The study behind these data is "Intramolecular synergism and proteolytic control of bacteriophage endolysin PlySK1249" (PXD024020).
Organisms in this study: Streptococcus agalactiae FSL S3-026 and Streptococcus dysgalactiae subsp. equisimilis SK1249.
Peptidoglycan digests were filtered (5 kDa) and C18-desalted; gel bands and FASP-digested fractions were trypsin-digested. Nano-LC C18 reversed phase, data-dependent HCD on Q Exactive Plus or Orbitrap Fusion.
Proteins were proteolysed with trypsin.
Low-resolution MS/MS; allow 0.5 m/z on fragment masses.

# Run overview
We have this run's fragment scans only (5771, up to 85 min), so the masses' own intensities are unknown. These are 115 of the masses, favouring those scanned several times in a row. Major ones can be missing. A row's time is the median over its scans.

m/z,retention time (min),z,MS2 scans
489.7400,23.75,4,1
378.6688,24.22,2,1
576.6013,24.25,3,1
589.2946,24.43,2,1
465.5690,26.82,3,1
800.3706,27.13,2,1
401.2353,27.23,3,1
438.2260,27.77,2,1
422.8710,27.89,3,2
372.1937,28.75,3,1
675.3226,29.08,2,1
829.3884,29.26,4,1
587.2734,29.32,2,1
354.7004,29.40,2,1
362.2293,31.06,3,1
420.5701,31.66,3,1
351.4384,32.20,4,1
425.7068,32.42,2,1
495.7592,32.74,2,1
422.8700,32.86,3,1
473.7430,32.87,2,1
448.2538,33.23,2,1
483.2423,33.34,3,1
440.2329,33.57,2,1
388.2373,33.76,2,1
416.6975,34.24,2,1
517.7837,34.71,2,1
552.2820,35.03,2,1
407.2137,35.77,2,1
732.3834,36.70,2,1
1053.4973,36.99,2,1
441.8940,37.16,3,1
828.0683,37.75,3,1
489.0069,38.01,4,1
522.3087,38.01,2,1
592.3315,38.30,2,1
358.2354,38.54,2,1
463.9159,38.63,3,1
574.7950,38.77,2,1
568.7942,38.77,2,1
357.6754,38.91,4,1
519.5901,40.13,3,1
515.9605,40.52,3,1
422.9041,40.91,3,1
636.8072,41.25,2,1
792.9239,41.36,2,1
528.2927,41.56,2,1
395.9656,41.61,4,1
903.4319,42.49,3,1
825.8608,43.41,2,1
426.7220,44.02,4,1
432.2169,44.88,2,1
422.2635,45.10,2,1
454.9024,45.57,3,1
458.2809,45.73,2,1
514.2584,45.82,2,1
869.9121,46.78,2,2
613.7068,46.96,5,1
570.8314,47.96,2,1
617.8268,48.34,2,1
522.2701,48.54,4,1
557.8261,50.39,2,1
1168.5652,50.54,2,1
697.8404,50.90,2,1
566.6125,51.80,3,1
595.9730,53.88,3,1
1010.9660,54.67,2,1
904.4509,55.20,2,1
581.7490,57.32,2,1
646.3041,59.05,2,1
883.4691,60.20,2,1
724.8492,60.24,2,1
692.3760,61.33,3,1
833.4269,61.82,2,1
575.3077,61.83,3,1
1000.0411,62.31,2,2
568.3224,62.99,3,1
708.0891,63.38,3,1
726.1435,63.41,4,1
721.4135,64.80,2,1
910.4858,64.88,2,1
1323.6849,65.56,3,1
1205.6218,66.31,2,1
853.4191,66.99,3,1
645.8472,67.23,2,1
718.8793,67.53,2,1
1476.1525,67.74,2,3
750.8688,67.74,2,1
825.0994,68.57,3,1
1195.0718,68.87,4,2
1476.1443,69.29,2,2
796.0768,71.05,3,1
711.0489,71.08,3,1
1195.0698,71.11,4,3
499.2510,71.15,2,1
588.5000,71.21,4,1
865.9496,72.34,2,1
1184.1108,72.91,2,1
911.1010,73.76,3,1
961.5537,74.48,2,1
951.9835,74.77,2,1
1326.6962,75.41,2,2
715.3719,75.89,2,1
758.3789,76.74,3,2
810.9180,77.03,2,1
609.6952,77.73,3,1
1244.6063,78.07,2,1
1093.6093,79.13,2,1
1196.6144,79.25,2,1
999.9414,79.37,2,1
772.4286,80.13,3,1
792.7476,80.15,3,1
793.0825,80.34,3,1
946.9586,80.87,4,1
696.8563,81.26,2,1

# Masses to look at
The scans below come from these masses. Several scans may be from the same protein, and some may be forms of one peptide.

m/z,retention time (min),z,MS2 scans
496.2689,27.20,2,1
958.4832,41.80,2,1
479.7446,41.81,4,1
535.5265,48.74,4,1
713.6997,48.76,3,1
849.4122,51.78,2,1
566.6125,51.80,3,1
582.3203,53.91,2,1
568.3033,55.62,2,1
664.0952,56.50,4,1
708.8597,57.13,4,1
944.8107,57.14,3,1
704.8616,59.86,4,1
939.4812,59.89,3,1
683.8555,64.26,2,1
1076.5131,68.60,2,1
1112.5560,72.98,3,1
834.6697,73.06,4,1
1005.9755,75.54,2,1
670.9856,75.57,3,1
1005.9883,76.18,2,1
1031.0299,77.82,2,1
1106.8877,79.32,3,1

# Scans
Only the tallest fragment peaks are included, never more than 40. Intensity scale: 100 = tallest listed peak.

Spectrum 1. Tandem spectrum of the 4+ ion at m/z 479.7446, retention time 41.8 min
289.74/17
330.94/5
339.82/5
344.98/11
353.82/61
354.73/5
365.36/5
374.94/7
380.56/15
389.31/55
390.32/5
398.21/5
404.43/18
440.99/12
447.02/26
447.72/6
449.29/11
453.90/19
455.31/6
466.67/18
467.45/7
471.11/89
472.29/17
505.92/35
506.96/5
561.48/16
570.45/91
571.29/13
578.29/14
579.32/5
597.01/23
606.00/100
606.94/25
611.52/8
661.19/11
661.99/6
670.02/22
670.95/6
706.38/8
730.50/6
Assignment: VHLVEQAETEHGIYYK, 0.90
Peak identities:
289.74: b5^2+
353.82: b6^2+
389.31: b7^2+
404.43: y10^3+
447.02: y11^3+
449.29: b4
453.90: b8^2+
505.92: y8^2+
570.45: y9^2+
578.29: b5
579.32: b5 isotope
597.01: y10-18^2+
606.00: y10^2+
670.02: y11^2+
706.38: b6

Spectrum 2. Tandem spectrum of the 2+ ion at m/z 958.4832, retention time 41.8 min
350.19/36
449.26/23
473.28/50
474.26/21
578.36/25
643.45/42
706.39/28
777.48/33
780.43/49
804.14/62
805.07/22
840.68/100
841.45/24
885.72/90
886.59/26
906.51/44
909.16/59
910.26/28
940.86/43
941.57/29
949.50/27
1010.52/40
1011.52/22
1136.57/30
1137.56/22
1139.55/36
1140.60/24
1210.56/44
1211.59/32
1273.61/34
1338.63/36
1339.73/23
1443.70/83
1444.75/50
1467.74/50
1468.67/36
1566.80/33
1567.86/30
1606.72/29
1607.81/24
Same neutral mass as scan 1, at another charge and at about the same time. The peaks in common include scan 1's b4, b5 and b6.
Assignment: VHLVEQAETEHGIYYK, 0.99
Peak identities:
350.19: b3
449.26: b4
473.28: y3
474.26: y3 isotope
578.36: b5
643.45: y5
706.39: b6
777.48: b7
780.43: y6
804.14: b14^2+
840.68: y14^2+
885.72: b15^2+
906.51: b8
909.16: y15^2+
949.50: parent-18^2+
1010.52: y8
1011.52: y8 isotope
1136.57: b10
1137.56: b10 isotope
1139.55: y9
1140.60: y9 isotope
1210.56: y10
1211.59: y10 isotope
1273.61: b11
1338.63: y11
1339.73: y11 isotope
1443.70: b13
1444.75: b13 isotope
1467.74: y12
1468.67: y12 isotope
1566.80: y13
1567.86: y13 isotope
1606.72: b14
1607.81: b14 isotope

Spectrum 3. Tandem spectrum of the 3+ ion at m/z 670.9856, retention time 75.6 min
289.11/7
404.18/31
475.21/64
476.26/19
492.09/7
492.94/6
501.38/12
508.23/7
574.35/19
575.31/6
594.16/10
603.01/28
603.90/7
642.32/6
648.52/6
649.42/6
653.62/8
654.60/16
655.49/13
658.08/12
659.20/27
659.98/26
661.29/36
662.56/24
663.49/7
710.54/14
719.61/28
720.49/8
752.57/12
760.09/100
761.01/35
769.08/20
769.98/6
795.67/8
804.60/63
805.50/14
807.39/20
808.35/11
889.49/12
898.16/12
Assignment: TDSGFWISVEDLSVADNR, 0.99
Peak identities:
289.11: y2
404.18: y3
475.21: y4
476.26: y4 isotope
508.23: b5
574.35: y5
575.31: y5 isotope
603.01: y11^2+
659.20: y12^2+
661.29: y6
710.54: b13-18^2+
719.61: b13^2+
752.57: y13^2+
760.09: b14-18^2+
769.08: b14^2+
804.60: b15^2+
807.39: b7
808.35: b7 isotope
889.49: y8
898.16: y16^2+

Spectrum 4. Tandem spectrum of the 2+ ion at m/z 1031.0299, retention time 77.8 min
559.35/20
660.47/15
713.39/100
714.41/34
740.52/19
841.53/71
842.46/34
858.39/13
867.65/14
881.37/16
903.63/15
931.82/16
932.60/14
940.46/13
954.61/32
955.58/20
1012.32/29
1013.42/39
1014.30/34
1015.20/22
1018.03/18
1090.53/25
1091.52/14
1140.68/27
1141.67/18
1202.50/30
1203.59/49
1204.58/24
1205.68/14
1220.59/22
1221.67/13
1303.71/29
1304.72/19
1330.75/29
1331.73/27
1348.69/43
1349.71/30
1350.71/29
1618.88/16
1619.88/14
Assignment: QQSVSLDYWLKPSFVTY, 0.90
Peak identities:
713.39: y6
714.41: y6 isotope
740.52: b7-18
841.53: y7
842.46: y7 isotope
954.61: y8
955.58: y8 isotope
1090.53: b9-17
1091.52: b9-17 isotope
1140.68: y9
1141.67: y9 isotope
1203.59: b10-17
1204.58: b10-17 isotope
1220.59: b10
1221.67: b10 isotope
1303.71: y10
1304.72: y10 isotope
1330.75: b11-18
1348.69: b11
1349.71: b11 isotope
1618.88: y13
1619.88: y13 isotope

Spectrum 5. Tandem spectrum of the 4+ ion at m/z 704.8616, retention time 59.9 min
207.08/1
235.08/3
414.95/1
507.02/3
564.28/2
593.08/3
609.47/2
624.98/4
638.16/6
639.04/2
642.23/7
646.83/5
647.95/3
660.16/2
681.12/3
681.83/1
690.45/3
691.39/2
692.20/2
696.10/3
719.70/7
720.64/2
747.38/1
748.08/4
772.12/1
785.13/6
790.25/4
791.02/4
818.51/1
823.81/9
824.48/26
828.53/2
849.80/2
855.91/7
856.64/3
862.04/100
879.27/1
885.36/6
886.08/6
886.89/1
Assignment: YALTQTVVDKEMYFDAIPERPTTK, 0.99
Peak identities:
235.08: b2
507.02: y9^2+
609.47: y15^3+
624.98: b11^2+
690.45: b12^2+
719.70: y12^2+
790.25: y20^3+
823.81: y21^3+ or b21^3+
828.53: y7

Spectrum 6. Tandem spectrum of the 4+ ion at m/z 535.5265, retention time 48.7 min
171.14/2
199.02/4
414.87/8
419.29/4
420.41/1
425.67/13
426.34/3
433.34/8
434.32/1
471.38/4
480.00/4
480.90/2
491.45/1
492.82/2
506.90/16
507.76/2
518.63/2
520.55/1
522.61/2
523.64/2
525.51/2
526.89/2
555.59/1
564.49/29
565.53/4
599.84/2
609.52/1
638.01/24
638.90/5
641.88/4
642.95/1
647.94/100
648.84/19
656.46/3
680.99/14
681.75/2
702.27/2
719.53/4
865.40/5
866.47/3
Assignment: VVDKEMYFDAIPERPTTK, 0.99
Peak identities:
171.14: a2
199.02: b2
414.87: y7^2+
425.67: y11^3+
433.34: b7^2+
471.38: y8^2+
480.00: y12^3+
506.90: y9^2+ or b8^2+
523.64: y13^3+
564.49: y10^2+ or b9^2+
599.84: b10^2+
638.01: y11^2+
647.94: y16^3+
656.46: b11^2+
680.99: y17^3+
702.27: b6
719.53: y12^2+
865.40: b7
866.47: b7 isotope

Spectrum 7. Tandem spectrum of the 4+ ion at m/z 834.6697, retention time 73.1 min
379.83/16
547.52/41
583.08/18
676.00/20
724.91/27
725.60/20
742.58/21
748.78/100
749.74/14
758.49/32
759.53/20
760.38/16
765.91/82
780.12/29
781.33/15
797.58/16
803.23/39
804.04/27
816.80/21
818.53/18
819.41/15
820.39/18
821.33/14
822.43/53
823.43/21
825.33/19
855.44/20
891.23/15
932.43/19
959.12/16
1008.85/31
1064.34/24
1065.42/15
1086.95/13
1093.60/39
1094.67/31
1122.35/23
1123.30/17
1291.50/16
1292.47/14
Assignment: QQSVSLDYWLKPSFVTYEAPYTNGVSEVK, 0.60
Peak identities:
379.83: b7^2+
547.52: y10^2+
583.08: y11^2+
758.49: b7
759.53: b7 isotope
1086.95: b18^2+
1093.60: y10
1094.67: y10 isotope
1122.35: b19^2+

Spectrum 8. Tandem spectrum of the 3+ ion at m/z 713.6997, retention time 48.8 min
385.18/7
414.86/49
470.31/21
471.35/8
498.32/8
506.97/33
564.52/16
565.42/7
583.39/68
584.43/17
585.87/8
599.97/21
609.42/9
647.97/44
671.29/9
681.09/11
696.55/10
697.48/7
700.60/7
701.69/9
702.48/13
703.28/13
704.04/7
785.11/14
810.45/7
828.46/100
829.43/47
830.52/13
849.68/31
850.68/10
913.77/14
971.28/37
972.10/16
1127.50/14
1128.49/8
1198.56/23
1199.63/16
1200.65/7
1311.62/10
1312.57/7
The same neutral mass as scan 6, at another charge and at about the same time. Shared peaks include scan 6's b6, b10^2+ and y7^2+.
Assignment: VVDKEMYFDAIPERPTTK, 0.99
Peak identities:
414.86: y7^2+
506.97: y9^2+ or b8^2+
564.52: y10^2+ or b9^2+
599.97: b10^2+
609.42: y15^3+
702.48: b6
785.11: y13^2+
810.45: y7-18
828.46: y7
829.43: y7 isotope
849.68: y14^2+
913.77: y15^2+
971.28: y16^2+
1127.50: b9
1128.49: b9 isotope
1198.56: b10
1199.63: b10 isotope
1311.62: b11
1312.57: b11 isotope

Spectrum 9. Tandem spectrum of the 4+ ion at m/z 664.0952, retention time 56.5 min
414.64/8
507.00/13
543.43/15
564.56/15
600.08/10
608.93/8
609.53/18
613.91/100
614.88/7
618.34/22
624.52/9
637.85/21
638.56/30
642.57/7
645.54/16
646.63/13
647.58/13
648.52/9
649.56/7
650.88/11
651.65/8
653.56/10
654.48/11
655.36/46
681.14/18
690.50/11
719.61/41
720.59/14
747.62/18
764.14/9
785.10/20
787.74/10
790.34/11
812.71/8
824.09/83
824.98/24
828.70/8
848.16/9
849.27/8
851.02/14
Compared with scan 5, the neutral mass is about 163.07 Da lighter. Recurring here: scan 5's y9^2+ and y12^2+. Shifted by that mass, divided by the ion's charge: that scan's b11^2+ to 543.43 (b10^2+ here), b12^2+ to 608.93 (b11^2+ here).
Assignment: ALTQTVVDKEMYFDAIPERPTTK, 0.99
Peak identities:
507.00: y9^2+
543.43: b10^2+
608.93: b11^2+
637.85: y11^2+
690.50: b12^2+
719.61: y12^2+
764.14: b13^2+
785.10: y13^2+
824.09: y21^3+

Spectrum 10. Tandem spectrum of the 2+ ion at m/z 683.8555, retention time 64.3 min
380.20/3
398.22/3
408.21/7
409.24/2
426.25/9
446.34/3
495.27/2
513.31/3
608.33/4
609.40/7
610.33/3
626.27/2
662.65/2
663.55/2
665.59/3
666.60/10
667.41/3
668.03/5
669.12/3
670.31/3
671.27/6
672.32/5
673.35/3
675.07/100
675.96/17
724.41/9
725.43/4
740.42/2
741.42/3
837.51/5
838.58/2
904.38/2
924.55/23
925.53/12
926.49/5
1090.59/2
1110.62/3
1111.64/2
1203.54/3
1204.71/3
Against scan 4, the neutral mass is about 694.35 Da lighter. Shifted by that mass: scan 4's y9 to 446.34 (y3 here), y10 to 609.40 (y4 here), y13 to 924.55 (y7 here).
Assignment: QQSVSLDYWLK, 0.99
Peak identities:
426.25: b4-17
446.34: y3
513.31: b5-17
609.40: y4
610.33: y4 isotope
626.27: b6-17
675.07: parent-18^2+
724.41: y5
725.43: y5 isotope
740.42: b7-18
741.42: b7-17
837.51: y6
838.58: y6 isotope
904.38: b8-17
924.55: y7
925.53: y7 isotope
1090.59: b9-17
1110.62: y9
1111.64: y9 isotope
1203.54: b10-17
1204.71: b10-17 isotope

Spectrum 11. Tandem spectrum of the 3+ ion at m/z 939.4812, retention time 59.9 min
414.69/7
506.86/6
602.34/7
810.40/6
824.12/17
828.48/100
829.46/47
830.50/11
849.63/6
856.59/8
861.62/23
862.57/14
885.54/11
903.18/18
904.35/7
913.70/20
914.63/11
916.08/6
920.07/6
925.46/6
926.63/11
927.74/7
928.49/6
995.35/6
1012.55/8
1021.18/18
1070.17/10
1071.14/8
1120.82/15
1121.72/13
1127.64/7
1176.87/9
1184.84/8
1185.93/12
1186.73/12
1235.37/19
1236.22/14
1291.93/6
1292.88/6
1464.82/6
Relative to scan 8, this peptide measures about 677.34 Da heavier. Recurring here: that scan's y7, y7^2+, y14^2+ and y15^2+.
Assignment: YALTQTVVDKEMYFDAIPERPTTK, 0.99
Peak identities:
414.69: y7^2+
506.86: y9^2+
602.34: y5
810.40: y7-18
824.12: y21^3+
828.48: y7
829.46: y7 isotope
849.63: y14^2+
861.62: y22^3+
903.18: b15^2+
913.70: y15^2+
1012.55: y9
1070.17: y18^2+
1120.82: y19^2+
1127.64: y10
1184.84: y20^2+
1185.93: b20^2+
1235.37: y21^2+
1291.93: y22^2+

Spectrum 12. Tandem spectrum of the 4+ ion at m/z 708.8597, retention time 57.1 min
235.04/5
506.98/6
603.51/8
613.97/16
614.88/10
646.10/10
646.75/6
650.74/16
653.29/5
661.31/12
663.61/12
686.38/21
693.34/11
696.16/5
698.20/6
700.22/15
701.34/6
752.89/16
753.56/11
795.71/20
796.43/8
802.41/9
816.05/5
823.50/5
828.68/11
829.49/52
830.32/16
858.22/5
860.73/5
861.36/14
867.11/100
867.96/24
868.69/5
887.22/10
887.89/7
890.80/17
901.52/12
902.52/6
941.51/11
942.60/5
Compared with scan 11, the neutral mass is about 15.99 Da heavier. Recurring here: scan 11's y9^2+. Shifted by that mass, divided by the ion's charge: that scan's y21^3+ to 829.49, y22^3+ to 867.11.
Assignment: YALTQTVVDKEM[Oxidation]YFDAIPERPTTK, 0.99
Peak identities:
235.04: b2
506.98: y9^2+
653.29: y16^3+
661.31: b6-17
686.38: y17^3+
698.20: b12^2+
752.89: y19^3+
795.71: y20^3+
829.49: y21^3+
867.11: y22^3+
941.51: y8
942.60: y8 isotope

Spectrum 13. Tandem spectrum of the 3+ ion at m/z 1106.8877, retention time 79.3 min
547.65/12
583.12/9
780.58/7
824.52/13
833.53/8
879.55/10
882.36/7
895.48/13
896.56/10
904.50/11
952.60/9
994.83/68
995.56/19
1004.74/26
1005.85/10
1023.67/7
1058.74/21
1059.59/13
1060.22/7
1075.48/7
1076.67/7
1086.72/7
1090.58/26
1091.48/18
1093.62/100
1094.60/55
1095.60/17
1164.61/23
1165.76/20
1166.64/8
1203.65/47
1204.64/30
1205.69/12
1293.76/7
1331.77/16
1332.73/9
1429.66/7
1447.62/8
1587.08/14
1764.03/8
Assignment: [Gln->pyro-Glu]-QQSVSLDYWLKPSFVTYEAPYTNGVSEVK, 0.90
Peak identities:
547.65: y10^2+
583.12: y11^2+
833.53: y8
904.50: b8
994.83: y18^2+
1004.74: b17-18^2+
1058.74: y19^2+
1075.48: y10-18
1090.58: b9
1091.48: b9 isotope
1093.62: y10
1094.60: y10 isotope
1164.61: y11
1165.76: y11 isotope
1203.65: b10
1204.64: b10 isotope
1293.76: y12
1331.77: b11
1332.73: b11 isotope
1429.66: b25^2+
1447.62: y25^2+
1587.08: b28^2+

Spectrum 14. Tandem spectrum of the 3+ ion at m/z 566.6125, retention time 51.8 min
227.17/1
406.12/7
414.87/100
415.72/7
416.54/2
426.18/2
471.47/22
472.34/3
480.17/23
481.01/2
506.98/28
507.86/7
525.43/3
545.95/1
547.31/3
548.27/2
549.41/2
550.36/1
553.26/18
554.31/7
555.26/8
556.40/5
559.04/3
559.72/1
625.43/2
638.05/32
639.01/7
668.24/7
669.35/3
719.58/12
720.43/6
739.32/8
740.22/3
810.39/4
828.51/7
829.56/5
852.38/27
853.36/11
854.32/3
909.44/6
Relative to scan 6, this peptide measures about 441.26 Da lighter. The peaks in common include that scan's y7^2+, y8^2+, y11^2+, y12^2+ and y12^3+.
Assignment: EMYFDAIPERPTTK, 0.90
Peak identities:
414.87: y7^2+
471.47: y8^2+
480.17: y12^3+
506.98: y9^2+
553.26: b4-18
554.31: b4-18 isotope
555.26: y10-18^2+
638.05: y11^2+
668.24: b5-18
669.35: b5-18 isotope
719.58: y12^2+
739.32: b6-18
740.22: b6-18 isotope
828.51: y7
829.56: y7 isotope
852.38: b7-18
853.36: b7-18 isotope

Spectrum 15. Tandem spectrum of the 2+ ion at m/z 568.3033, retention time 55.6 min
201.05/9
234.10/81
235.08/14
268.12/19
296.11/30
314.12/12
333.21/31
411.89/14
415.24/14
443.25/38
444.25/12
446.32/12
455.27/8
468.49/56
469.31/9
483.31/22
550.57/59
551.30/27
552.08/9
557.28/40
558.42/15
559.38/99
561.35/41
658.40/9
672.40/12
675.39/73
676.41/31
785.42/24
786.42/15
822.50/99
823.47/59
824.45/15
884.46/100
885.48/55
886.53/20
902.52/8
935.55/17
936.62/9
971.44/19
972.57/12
Assignment: EAIFNDLVSK, 0.99
Peak identities:
201.05: b2
234.10: y2
296.11: b3-18
314.12: b3
333.21: y3
411.89: y7^2+
443.25: b4-18
444.25: b4-18 isotope
446.32: y4
468.49: y8^2+
557.28: b5-18
558.42: b5-18 isotope
559.38: parent-18^2+
561.35: y5
658.40: y6-17
672.40: b6-18
675.39: y6
676.41: y6 isotope
785.42: b7-18
822.50: y7
823.47: y7 isotope
884.46: b8-18
885.48: b8-18 isotope
902.52: b8
935.55: y8
936.62: y8 isotope
971.44: b9-18
972.57: b9-18 isotope

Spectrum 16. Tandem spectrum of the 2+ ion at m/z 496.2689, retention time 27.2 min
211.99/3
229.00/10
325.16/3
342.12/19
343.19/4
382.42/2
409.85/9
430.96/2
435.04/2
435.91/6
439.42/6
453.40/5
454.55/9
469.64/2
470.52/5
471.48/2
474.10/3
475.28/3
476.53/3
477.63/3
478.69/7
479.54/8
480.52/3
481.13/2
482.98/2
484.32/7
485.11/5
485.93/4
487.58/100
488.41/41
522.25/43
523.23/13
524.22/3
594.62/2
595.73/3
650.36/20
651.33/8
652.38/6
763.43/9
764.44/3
Assignment: NNLKPYSR, 0.98
Peak identities:
211.99: b2-17
229.00: b2
325.16: b3-17
342.12: b3
487.58: parent-18^2+
522.25: y4
523.23: y4 isotope
650.36: y5
651.33: y5 isotope
763.43: y6
764.44: y6 isotope

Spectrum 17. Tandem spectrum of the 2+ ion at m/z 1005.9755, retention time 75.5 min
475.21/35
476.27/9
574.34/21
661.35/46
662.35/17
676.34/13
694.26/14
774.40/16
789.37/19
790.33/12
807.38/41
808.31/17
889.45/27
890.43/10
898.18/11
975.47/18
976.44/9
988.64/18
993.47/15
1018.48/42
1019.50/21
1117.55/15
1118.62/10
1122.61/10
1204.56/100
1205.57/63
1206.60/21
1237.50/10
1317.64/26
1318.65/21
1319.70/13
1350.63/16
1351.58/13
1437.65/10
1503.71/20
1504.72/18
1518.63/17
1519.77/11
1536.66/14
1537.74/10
The same neutral mass as scan 3, in a different charge state and at about the same time. Recurring here: that scan's b7, y4, y5, y6, y8 and y16^2+.
Assignment: TDSGFWISVEDLSVADNR, 0.99
Peak identities:
475.21: y4
476.27: y4 isotope
574.34: y5
661.35: y6
662.35: y6 isotope
676.34: b6-18
694.26: b6
774.40: y7
789.37: b7-18
790.33: b7-18 isotope
807.38: b7
808.31: b7 isotope
889.45: y8
890.43: y8 isotope
898.18: y16^2+
975.47: b9-18
976.44: b9-18 isotope
993.47: b9
1018.48: y9
1019.50: y9 isotope
1117.55: y10
1118.62: y10 isotope
1122.61: b10
1204.56: y11
1205.57: y11 isotope
1237.50: b11
1317.64: y12
1318.65: y12 isotope
1350.63: b12
1351.58: b12 isotope
1437.65: b13
1503.71: y13
1504.72: y13 isotope
1518.63: b14-18
1519.77: b14-18 isotope
1536.66: b14
1537.74: b14 isotope

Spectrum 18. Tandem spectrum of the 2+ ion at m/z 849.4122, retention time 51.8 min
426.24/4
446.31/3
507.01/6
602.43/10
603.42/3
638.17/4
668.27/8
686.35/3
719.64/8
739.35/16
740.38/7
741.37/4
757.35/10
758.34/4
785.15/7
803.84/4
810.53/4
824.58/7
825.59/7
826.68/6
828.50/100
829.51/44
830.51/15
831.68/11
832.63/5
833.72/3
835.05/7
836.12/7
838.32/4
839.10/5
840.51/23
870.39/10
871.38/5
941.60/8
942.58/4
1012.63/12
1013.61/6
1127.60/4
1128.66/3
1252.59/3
Same neutral mass as scan 14, at another charge and at about the same time. Recurring here: scan 14's y7, y9^2+ and y12^2+.
Assignment: EMYFDAIPERPTTK, 0.99
Peak identities:
446.31: y4
507.01: y9^2+
602.43: y5
603.42: y5 isotope
668.27: b5-18
686.35: b5
719.64: y12^2+
739.35: b6-18
740.38: b6-18 isotope
757.35: b6
758.34: b6 isotope
785.15: y13^2+
810.53: y7-18
828.50: y7
829.51: y7 isotope
840.51: parent-18^2+
870.39: b7
871.38: b7 isotope
941.60: y8
942.58: y8 isotope
1012.63: y9
1013.61: y9 isotope
1127.60: y10
1128.66: y10 isotope
1252.59: b10

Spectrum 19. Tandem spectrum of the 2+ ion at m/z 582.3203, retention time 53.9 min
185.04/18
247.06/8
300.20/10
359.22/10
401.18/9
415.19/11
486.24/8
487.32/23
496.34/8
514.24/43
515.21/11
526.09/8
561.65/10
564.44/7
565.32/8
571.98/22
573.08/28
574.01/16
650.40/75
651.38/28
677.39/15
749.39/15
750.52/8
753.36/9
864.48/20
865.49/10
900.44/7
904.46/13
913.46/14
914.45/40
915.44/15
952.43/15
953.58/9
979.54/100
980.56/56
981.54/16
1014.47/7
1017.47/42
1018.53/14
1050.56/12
Assignment: IADDVYQVLK, 0.99
Peak identities:
185.04: b2
300.20: b3
359.22: y3
415.19: b4
486.24: a5
487.32: y4
496.34: b5-18
514.24: b5
515.21: b5 isotope
526.09: y9^2+
650.40: y5
651.38: y5 isotope
677.39: b6
749.39: y6
750.52: y6 isotope
864.48: y7
865.49: y7 isotope
904.46: b8
979.54: y8
980.56: y8 isotope
1017.47: b9
1018.53: b9 isotope
1050.56: y9

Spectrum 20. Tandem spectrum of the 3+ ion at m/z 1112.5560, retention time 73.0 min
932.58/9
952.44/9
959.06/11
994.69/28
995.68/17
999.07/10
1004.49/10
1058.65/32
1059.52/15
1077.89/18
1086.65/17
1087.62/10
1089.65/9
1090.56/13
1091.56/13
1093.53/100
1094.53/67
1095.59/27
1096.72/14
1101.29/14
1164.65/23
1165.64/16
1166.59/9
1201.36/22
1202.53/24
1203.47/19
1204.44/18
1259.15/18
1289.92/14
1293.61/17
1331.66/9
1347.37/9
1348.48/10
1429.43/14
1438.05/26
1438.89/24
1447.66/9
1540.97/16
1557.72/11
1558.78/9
Against scan 13, this peptide measures about 17.00 Da heavier. The peaks in common include that scan's y10, y11, y12, y18^2+, y19^2+ and y25^2+. Shifted by that mass: scan 13's b11 to 1348.48.
Assignment: QQSVSLDYWLKPSFVTYEAPYTNGVSEVK, 0.90
Peak identities:
994.69: y18^2+
1058.65: y19^2+
1086.65: b18^2+
1090.56: b9-17
1093.53: y10
1094.53: y10 isotope
1164.65: y11
1165.64: y11 isotope
1202.53: b10-18
1203.47: b10-18 isotope
1289.92: y22^2+
1293.61: y12
1331.66: b11-17
1347.37: y23^2+
1348.48: b11
1447.66: y25^2+
1557.72: y14
1558.78: y14 isotope

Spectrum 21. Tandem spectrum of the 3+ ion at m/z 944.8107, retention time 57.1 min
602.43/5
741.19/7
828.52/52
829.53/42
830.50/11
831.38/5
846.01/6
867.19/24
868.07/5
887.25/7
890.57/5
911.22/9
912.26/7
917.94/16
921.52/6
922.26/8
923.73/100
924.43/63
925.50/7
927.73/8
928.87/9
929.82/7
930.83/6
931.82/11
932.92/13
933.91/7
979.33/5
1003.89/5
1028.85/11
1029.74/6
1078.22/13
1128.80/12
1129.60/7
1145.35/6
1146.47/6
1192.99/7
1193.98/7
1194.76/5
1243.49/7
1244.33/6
Relative to scan 11, this peptide measures about 15.99 Da heavier. Shared peaks include that scan's y5 and y7. Moved by the same mass, divided by the ion's charge: scan 11's b15^2+ to 911.22, y15^2+ to 921.52, y18^2+ to 1078.22, y19^2+ to 1128.80, y22^3+ to 867.19.
Assignment: YALTQTVVDKEM[Oxidation]YFDAIPERPTTK, 0.90
Peak identities:
602.43: y5
828.52: y7
867.19: y22^3+
911.22: b15^2+
921.52: y15^2+
924.43: y8-17
925.50: y8-17 isotope
1028.85: y17^2+
1078.22: y18^2+
1128.80: y19^2+

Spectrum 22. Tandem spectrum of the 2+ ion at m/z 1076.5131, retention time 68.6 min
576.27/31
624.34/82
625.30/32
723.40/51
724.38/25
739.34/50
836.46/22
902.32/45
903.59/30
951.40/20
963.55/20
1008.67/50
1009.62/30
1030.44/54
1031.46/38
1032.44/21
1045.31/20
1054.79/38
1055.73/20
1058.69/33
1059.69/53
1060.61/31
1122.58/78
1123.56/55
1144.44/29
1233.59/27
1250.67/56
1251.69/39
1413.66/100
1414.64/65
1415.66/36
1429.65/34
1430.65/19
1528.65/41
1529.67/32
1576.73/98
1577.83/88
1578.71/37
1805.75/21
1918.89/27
Assignment: MMEAIYYQNGDIVNYLSK, 0.99
Peak identities:
576.27: b5
624.34: y5
625.30: y5 isotope
723.40: y6
724.38: y6 isotope
739.34: b6
836.46: y7
902.32: b7
951.40: y8
1008.67: y9
1009.62: y9 isotope
1030.44: b8
1031.46: b8 isotope
1122.58: y10
1123.56: y10 isotope
1144.44: b9
1233.59: y11-17
1250.67: y11
1251.69: y11 isotope
1413.66: y12
1414.64: y12 isotope
1429.65: b12
1430.65: b12 isotope
1528.65: b13
1529.67: b13 isotope
1576.73: y13
1577.83: y13 isotope
1805.75: b15
1918.89: b16

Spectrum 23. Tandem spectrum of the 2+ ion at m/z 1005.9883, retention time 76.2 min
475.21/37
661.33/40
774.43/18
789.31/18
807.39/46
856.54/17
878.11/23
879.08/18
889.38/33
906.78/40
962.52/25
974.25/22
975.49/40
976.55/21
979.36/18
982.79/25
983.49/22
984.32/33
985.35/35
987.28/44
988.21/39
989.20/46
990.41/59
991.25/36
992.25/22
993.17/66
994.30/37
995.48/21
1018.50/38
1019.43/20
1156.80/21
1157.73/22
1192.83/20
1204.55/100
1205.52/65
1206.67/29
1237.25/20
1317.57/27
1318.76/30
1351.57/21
The same precursor as scan 17. Recurring here: that scan's b7, y4, y6, y7, y8, y9, y11 and y12.
Assignment: TDSGFWISVEDLSVADNR, 0.90
Peak identities:
475.21: y4
661.33: y6
774.43: y7
789.31: b7-18
807.39: b7
889.38: y8
1018.50: y9
1019.43: y9 isotope
1204.55: y11
1205.52: y11 isotope
1317.57: y12

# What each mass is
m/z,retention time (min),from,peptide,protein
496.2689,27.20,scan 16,NNLKPYSR,Beta-lactamase (A0A076Z6F3)
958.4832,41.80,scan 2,VHLVEQAETEHGIYYK,Beta-lactamase (A0A076Z6F3)
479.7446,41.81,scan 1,VHLVEQAETEHGIYYK,Beta-lactamase (A0A076Z6F3)
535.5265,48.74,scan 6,VVDKEMYFDAIPERPTTK,Beta-lactamase (A0A076Z6F3)
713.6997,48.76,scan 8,VVDKEMYFDAIPERPTTK,Beta-lactamase (A0A076Z6F3)
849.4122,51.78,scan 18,EMYFDAIPERPTTK,Beta-lactamase (A0A076Z6F3)
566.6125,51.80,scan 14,EMYFDAIPERPTTK,Beta-lactamase (A0A076Z6F3)
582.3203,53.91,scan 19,IADDVYQVLK,Beta-lactamase (A0A076Z6F3)
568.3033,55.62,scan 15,EAIFNDLVSK,Beta-lactamase (A0A076Z6F3)
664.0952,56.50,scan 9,ALTQTVVDKEMYFDAIPERPTTK,Beta-lactamase (A0A076Z6F3)
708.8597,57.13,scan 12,YALTQTVVDKEM[Oxidation]YFDAIPERPTTK,Beta-lactamase (A0A076Z6F3)
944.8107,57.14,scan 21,YALTQTVVDKEM[Oxidation]YFDAIPERPTTK,Beta-lactamase (A0A076Z6F3)
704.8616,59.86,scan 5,YALTQTVVDKEMYFDAIPERPTTK,Beta-lactamase (A0A076Z6F3)
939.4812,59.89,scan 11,YALTQTVVDKEMYFDAIPERPTTK,Beta-lactamase (A0A076Z6F3)
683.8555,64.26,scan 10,QQSVSLDYWLK,Beta-lactamase (A0A076Z6F3)
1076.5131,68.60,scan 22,MMEAIYYQNGDIVNYLSK,Beta-lactamase (A0A076Z6F3)
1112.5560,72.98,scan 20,QQSVSLDYWLKPSFVTYEAPYTNGVSEVK,Beta-lactamase (A0A076Z6F3)
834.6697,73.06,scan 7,QQSVSLDYWLKPSFVTYEAPYTNGVSEVK (uncertain),"Beta-lactamase (A0A076Z6F3), if the peptide is right"
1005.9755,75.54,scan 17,TDSGFWISVEDLSVADNR,Beta-lactamase (A0A076Z6F3)
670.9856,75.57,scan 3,TDSGFWISVEDLSVADNR,Beta-lactamase (A0A076Z6F3)
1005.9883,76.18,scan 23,TDSGFWISVEDLSVADNR,Beta-lactamase (A0A076Z6F3)
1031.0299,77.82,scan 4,QQSVSLDYWLKPSFVTY,Beta-lactamase (A0A076Z6F3)
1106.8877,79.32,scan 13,[Gln->pyro-Glu]-QQSVSLDYWLKPSFVTYEAPYTNGVSEVK,Beta-lactamase (A0A076Z6F3)

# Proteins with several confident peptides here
- Scans 1, 2, 3, 4, 5, 6, 8, 9, 10, 11, 12, 13, 14, 15, 16, 17, 18, 19, 20, 21, 22 and 23: 13 peptides of Beta-lactamase (NCTC8181_01135, A0A076Z6F3). These scans cover residues 34-57, 109-189, 346-363 and 419-428 of its 428 residues. Scan 7 may belong here too.